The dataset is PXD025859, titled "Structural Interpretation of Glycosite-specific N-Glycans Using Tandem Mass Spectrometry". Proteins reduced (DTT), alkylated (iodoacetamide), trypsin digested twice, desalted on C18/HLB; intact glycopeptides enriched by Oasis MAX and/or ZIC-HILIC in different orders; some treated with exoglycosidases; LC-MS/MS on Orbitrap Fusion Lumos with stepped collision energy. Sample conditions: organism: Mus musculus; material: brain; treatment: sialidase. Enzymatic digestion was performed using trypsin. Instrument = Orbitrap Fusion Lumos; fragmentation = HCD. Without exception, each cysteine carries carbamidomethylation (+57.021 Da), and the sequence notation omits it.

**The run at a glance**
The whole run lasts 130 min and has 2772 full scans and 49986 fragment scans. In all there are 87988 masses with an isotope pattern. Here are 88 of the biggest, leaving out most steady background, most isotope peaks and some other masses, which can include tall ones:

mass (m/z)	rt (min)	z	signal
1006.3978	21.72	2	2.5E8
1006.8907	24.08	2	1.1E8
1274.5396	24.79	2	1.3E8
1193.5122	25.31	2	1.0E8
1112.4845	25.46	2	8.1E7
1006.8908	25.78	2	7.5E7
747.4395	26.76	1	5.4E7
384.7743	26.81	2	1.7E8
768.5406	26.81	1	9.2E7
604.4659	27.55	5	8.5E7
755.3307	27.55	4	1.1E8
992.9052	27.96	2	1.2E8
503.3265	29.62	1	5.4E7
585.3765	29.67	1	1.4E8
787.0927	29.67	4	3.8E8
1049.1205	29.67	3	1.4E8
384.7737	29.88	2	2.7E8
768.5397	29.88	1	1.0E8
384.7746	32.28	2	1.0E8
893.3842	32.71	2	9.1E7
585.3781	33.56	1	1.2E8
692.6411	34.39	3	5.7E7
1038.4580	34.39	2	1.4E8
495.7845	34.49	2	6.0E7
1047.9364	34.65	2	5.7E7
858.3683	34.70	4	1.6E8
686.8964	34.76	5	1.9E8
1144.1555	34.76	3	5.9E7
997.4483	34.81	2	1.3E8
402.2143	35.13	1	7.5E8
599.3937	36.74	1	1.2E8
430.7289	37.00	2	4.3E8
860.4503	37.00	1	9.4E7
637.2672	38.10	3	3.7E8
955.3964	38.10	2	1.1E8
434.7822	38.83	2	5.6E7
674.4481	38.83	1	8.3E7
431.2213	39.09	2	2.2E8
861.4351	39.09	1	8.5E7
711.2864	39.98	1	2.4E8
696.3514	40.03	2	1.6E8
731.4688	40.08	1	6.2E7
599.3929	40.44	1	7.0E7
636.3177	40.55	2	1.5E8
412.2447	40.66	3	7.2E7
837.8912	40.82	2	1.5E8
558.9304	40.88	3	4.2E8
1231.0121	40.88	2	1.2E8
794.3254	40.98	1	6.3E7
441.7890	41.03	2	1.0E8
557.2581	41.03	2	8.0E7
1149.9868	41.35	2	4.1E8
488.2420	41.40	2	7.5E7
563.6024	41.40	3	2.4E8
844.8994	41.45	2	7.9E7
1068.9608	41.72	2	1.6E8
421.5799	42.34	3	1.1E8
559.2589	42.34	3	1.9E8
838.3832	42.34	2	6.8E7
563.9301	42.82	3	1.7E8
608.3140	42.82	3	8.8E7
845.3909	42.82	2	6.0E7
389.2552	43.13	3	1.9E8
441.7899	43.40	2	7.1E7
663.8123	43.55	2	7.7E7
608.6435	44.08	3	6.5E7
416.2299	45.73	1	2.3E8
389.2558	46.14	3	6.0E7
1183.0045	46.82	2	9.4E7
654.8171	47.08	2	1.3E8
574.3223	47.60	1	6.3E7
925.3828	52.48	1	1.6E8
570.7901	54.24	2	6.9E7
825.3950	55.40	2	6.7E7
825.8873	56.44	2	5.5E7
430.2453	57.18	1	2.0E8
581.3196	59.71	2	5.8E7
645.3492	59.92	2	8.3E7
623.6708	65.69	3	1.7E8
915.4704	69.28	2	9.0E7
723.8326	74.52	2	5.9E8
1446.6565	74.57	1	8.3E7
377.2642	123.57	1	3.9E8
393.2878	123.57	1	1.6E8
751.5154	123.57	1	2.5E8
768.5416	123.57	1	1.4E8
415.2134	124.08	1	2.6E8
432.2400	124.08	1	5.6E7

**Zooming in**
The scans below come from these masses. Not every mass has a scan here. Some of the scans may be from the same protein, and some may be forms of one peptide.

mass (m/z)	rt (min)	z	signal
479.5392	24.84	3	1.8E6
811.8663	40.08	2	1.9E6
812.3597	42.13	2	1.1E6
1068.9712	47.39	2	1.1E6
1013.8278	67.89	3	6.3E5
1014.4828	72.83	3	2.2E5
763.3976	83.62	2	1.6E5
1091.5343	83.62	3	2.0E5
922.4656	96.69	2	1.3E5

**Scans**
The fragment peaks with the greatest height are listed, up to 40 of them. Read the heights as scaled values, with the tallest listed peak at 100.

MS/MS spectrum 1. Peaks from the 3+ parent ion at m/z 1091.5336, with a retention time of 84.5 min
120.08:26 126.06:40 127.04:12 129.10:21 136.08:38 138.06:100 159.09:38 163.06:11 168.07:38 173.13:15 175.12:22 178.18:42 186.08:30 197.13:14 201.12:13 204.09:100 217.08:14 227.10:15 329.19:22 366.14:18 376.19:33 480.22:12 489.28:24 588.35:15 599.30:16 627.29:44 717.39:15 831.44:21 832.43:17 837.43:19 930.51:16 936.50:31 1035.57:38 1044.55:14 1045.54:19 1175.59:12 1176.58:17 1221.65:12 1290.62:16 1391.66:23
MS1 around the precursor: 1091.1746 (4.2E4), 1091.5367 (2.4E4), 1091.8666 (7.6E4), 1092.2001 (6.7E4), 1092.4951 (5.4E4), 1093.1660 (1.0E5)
Leading candidate: LNDHFPLVVWQTGSGTQ[Deamidated]TN[Deamidated]MNVNEVISNR
P(correct): 0.25
Not ruled out: LNDHFPLVVWQTGSGTQTNMN[Deamidated]VNEVISNR isolated at M+1 - 0.25; LNDHFPLVVWQ[Deamidated]TGSGTQTN[Deamidated]MNVNEVISNR - 0.25; LNDHFPLVVWQTGSGTQ[Deamidated]TNMN[Deamidated]VNEVISNR - 0.15
Protein: Fumarate hydratase, mitochondrial (Fh, P97807)
Fragment assignments for the first candidate:
175.12: y1
376.19: y3
489.28: y4
588.35: y5
717.39: y6
831.44: y7
930.51: y8
1044.55: y9
1175.59: y10
1290.62: y11
1391.66: y12
480.22: b4
627.29: b5
837.43: b7
936.50: b8
1035.57: b9
1221.65: b10
599.30: a5
173.13: int. IS-CO
201.12: int. IS
217.08: int. TN[Deamidated]
120.08: immonium F
159.09: immonium W

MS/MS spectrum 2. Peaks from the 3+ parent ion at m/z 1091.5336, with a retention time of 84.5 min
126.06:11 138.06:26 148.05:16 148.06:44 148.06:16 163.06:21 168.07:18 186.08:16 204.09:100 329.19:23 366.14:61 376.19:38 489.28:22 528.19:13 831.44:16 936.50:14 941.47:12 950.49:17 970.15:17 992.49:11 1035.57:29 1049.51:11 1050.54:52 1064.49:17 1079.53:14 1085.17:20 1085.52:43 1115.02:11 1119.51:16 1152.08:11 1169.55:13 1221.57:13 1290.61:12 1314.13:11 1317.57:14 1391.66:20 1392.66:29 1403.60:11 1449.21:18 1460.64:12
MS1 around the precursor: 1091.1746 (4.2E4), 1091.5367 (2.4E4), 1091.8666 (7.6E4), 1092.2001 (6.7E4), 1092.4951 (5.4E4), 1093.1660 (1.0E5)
Leading candidate: LNDHFPLVVWQ[Deamidated]TGSGTQTN[Deamidated]MNVNEVISNR
P(correct): 0.40
Not ruled out: LNDHFPLVVWQTGSGTQ[Deamidated]TN[Deamidated]MNVNEVISNR - 0.40
Protein: Fumarate hydratase, mitochondrial (Fh, P97807), if the peptide is right
Fragment assignments for the first candidate:
376.19: y3
489.28: y4
831.44: y7
1290.61: y11
1391.66: y12
1119.51: y20^2
936.50: b8
1035.57: b9
941.47: b17^2
1049.51: b19^2
1115.02: b20^2
1221.57: b22^2
1392.66: b25^2
1449.21: b26^2
1085.52: precursor-H2O^3

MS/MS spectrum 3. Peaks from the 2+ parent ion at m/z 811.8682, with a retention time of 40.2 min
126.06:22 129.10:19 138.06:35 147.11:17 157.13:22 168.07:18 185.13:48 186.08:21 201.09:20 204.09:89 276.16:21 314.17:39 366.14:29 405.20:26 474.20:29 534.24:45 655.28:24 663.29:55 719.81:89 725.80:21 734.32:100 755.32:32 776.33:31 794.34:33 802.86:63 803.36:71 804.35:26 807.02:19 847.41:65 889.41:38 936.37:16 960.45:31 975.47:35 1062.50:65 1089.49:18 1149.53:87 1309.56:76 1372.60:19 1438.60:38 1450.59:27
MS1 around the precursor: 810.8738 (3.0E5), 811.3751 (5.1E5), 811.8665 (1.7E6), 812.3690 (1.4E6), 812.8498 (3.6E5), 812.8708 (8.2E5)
Leading candidate: IAECSSQLAEEEEK
P(correct): 0.99
Protein: Myosin-10 (Myh10, Q61879)
Fragment assignments:
147.11: y1
276.16: y2
405.20: y3
534.24: y4
663.29: y5
734.32: y6
847.41: y7
975.47: y8
1062.50: y9
1149.53: y10
1309.56: y11
655.28: y11^2
1438.60: y12
719.81: y12^2
755.32: y13^2
185.13: b2
314.17: b3
474.20: b4
776.33: b7
889.41: b8
960.45: b9
1089.49: b10
129.10: y1-H2O
157.13: a2
802.86: precursor-H2O^2
803.36: precursor-NH3^2
201.09: int. AE

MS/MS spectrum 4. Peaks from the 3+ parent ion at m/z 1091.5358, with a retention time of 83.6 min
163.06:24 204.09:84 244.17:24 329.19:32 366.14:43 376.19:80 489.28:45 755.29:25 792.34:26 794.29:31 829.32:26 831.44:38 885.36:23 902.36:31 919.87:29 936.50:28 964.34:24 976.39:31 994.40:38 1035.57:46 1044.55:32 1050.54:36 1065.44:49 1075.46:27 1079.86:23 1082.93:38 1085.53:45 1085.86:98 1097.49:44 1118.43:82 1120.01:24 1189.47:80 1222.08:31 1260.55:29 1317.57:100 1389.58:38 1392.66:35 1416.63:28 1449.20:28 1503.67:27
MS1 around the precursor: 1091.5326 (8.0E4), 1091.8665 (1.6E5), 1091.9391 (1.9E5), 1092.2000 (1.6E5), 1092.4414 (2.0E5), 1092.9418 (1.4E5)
Leading candidate: LNDHFPLVVWQTGSGTQ[Deamidated]TNMNVNEVISNR isolated at M+1
P(correct): 0.30
Not ruled out: LNDHFPLVVWQ[Deamidated]TGSGTQTNMNVNEVISNR isolated at M+1 - 0.25
Protein: Fumarate hydratase, mitochondrial (Fh, P97807), if the peptide is right
Fragment assignments for the first candidate:
376.19: y3
489.28: y4
831.44: y7
1044.55: y9
936.50: b8
1035.57: b9
1085.53: precursor-NH3^3
1085.86: precursor-NH3^3 iso1

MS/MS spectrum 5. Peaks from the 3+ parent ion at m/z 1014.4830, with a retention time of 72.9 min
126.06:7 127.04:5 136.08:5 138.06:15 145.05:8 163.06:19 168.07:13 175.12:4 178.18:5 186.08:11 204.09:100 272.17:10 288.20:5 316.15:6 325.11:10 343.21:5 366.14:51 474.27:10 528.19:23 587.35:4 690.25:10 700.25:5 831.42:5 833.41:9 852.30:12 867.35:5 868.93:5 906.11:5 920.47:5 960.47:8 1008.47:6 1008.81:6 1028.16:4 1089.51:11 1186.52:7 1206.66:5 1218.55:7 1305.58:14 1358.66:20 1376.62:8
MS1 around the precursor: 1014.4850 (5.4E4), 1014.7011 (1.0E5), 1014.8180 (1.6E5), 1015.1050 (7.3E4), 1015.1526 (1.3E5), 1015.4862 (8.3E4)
Leading candidate: AVQHLQ[Deamidated]TISNLSENQ[Deamidated]ASEEEDELGELR
P(correct): 0.20
Not ruled out: AVQ[Deamidated]HLQTISNLSENQ[Deamidated]ASEEEDELGELR - 0.15; AVQHLQ[Deamidated]TISNLSEN[Deamidated]QASEEEDELGELR - 0.15; AVQHLQTISN[Deamidated]LSENQ[Deamidated]ASEEEDELGELR - 0.10
Protein: Protein phosphatase 1 regulatory subunit 1B (Ppp1r1b, Q60829), if the peptide is right
Fragment assignments for the first candidate:
175.12: y1
288.20: y2
474.27: y4
587.35: y5
831.42: y7
960.47: y8
1089.51: y9
1218.55: y10
1305.58: y11
1376.62: y12
1206.66: b11
833.41: b15^2
868.93: b16^2
1008.81: precursor-NH3^3

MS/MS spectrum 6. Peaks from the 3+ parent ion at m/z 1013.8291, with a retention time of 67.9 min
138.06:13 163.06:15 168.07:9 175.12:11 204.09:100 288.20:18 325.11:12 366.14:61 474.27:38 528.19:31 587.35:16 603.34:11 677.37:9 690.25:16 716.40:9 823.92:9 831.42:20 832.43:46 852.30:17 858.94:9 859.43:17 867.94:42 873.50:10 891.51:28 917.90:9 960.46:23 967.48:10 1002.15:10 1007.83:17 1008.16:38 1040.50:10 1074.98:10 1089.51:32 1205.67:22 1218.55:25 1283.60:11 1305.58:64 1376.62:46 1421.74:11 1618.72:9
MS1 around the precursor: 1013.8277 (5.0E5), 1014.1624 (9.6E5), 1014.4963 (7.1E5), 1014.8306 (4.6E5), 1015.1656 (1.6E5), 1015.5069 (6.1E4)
Leading candidate: AVQHLQTISNLSENQASEEEDELGELR
P(correct): 0.99
Protein: Protein phosphatase 1 regulatory subunit 1B (Ppp1r1b, Q60829)
Fragment assignments:
175.12: y1
288.20: y2
474.27: y4
587.35: y5
716.40: y6
831.42: y7
960.46: y8
1089.51: y9
1218.55: y10
1305.58: y11
1376.62: y12
1618.72: y14
917.90: y16^2
1074.98: y19^2
677.37: b6
891.51: b8
1205.67: b11
603.34: b11^2
1421.74: b13
832.43: b15^2
867.94: b16^2
1040.50: b19^2
1283.60: b23^2
873.50: b8-H2O
823.92: b15-NH3^2
858.94: b16-H2O^2
859.43: b16-NH3^2
967.48: b18-NH3^2
1007.83: precursor-H2O^3
1008.16: precursor-NH3^3

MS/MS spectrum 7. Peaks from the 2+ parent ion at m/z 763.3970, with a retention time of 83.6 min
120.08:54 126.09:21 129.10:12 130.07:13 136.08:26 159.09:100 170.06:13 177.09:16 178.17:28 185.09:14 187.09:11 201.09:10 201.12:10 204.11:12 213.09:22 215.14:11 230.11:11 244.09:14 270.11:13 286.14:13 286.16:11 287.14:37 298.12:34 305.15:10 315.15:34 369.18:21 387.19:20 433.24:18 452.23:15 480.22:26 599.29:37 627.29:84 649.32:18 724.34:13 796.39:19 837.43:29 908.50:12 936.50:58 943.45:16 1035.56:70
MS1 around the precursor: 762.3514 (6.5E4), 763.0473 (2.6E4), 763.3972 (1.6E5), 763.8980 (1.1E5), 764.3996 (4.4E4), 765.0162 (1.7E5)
Leading candidate: LNDHFPLVVWQTG
P(correct): 0.99
Protein: Fumarate hydratase, mitochondrial (Fh, P97807)
Fragment assignments:
177.09: y2
305.15: y3
480.22: b4
627.29: b5
724.34: b6
837.43: b7
936.50: b8
1035.56: b9
287.14: y3-H2O
452.23: a4
599.29: a5
908.50: a8
230.11: int. QT
286.16: int. VW
315.15: int. WQ
120.08: immonium F
159.09: immonium W

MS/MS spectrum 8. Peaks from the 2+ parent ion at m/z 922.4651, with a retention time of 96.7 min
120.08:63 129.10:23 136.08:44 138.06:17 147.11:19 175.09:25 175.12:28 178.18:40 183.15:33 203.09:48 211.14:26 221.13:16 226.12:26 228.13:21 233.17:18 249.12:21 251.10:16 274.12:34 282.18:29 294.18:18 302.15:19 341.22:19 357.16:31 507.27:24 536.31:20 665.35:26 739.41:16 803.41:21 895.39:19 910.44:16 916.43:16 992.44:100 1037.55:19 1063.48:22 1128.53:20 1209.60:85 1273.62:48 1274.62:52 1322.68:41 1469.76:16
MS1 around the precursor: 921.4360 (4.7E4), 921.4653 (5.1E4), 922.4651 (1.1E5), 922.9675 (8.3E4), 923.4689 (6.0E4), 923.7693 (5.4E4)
Leading candidate: MAATFIGN[Deamidated]STAIQ[Deamidated]ELFK
P(correct): 0.98
Protein: Tubulin beta-4A chain (Tubb4a, Q9D6F9)
Fragment assignments:
147.11: y1
294.18: y2
536.31: y4
665.35: y5
1037.55: y9
1209.60: y11
1322.68: y12
1469.76: y13
203.09: b2
274.12: b3
129.10: y1-H2O
357.16: b4-H2O
175.09: a2
120.08: immonium F

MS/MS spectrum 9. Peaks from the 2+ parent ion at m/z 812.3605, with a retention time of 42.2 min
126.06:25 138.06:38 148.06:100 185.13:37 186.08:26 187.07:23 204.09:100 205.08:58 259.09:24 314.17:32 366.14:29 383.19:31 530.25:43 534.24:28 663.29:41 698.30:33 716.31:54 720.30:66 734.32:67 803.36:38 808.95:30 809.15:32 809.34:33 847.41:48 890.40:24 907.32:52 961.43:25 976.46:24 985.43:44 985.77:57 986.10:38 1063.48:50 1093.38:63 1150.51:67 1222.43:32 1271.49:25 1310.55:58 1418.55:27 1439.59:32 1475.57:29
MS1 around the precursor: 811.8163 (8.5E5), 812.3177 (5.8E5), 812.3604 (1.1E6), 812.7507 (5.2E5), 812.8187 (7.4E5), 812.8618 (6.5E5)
Relative to scan 3, this peptide measures about 0.98 Da heavier. Shared peaks include scan 3's b2, b3, y4, y5, y6 and y7. Moved by the same mass: that scan's b8 to 890.40, b9 to 961.43, y8 to 976.46, y9 to 1063.48, y10 to 1150.51.
Leading candidate: IAECSSQ[Deamidated]LAEEEEK
P(correct): 0.99
Protein: Myosin-10 (Myh10, Q61879)
Fragment assignments:
534.24: y4
663.29: y5
734.32: y6
847.41: y7
976.46: y8
1063.48: y9
1150.51: y10
1310.55: y11
1439.59: y12
720.30: y12^2
185.13: b2
314.17: b3
890.40: b8
961.43: b9
716.31: y6-H2O
803.36: precursor-H2O^2
259.09: int. EE

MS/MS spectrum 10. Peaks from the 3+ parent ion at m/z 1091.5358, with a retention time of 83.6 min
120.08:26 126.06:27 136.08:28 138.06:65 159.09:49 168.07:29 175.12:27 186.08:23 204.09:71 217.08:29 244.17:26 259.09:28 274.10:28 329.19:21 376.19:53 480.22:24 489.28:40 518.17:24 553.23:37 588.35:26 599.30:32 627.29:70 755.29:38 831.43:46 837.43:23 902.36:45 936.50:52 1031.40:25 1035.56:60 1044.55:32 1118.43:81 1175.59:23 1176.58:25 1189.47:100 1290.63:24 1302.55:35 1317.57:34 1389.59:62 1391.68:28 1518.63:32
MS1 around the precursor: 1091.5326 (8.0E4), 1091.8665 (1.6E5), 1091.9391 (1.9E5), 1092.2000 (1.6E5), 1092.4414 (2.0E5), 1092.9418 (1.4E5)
Leading candidate: LNDHFPLVVWQTGSGTQTN[Deamidated]MNVNEVISNR isolated at M+1
P(correct): 0.80
Protein: Fumarate hydratase, mitochondrial (Fh, P97807), if the peptide is right
Fragment assignments:
175.12: y1
376.19: y3
489.28: y4
588.35: y5
831.43: y7
1044.55: y9
1175.59: y10
1290.63: y11
480.22: b4
627.29: b5
837.43: b7
936.50: b8
1035.56: b9
599.30: a5
120.08: immonium F
159.09: immonium W
1176.58: y10 iso1

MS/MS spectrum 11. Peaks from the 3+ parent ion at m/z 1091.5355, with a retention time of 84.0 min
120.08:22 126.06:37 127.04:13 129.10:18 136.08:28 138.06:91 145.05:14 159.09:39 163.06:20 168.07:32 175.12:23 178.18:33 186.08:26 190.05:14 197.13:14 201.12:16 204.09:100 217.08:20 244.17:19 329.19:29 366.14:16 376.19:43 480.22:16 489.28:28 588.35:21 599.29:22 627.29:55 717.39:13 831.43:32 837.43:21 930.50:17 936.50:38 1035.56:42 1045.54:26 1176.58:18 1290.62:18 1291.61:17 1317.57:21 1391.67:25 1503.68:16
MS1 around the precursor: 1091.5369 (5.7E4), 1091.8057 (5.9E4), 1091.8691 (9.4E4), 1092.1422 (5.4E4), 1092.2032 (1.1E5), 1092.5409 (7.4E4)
Leading candidate: LNDHFPLVVWQTGSGTQTNMN[Deamidated]VNEVISNR isolated at M+1
P(correct): 0.75
Not ruled out: LNDHFPLVVWQTGSGTQ[Deamidated]TNMN[Deamidated]VNEVISNR - 0.05; LNDHFPLVVWQ[Deamidated]TGSGTQTNMN[Deamidated]VNEVISNR - 0.05
Protein: Fumarate hydratase, mitochondrial (Fh, P97807)
Fragment assignments for the first candidate:
175.12: y1
376.19: y3
489.28: y4
588.35: y5
717.39: y6
831.43: y7
930.50: y8
1045.54: y9
1176.58: y10
1290.62: y11
1391.67: y12
480.22: b4
627.29: b5
837.43: b7
936.50: b8
1035.56: b9
599.29: a5
201.12: int. IS
120.08: immonium F
159.09: immonium W

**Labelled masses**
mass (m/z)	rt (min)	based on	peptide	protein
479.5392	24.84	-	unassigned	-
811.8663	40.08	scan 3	IAECSSQLAEEEEK	Myh10
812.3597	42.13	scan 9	IAECSSQ[Deamidated]LAEEEEK	Myh10
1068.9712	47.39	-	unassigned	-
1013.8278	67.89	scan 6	AVQHLQTISNLSENQASEEEDELGELR	Ppp1r1b
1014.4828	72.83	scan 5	AVQHLQ[Deamidated]TISNLSENQ[Deamidated]ASEEEDELGELR (only a guess)	Ppp1r1b, if the peptide is right
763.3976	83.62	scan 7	LNDHFPLVVWQTG	Fh
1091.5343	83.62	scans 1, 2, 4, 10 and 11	LNDHFPLVVWQTGSGTQTN[Deamidated]MNVNEVISNR isolated at M+1 (uncertain)	Fh, if the peptide is right
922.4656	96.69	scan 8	MAATFIGN[Deamidated]STAIQ[Deamidated]ELFK	Tubb4a

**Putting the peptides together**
- Scans 1, 7 and 11: 2 peptides of Fumarate hydratase, mitochondrial (Fh, P97807). These scans cover residues 129-157 of its 507 residues. Scans 2, 4 and 10 may belong here too.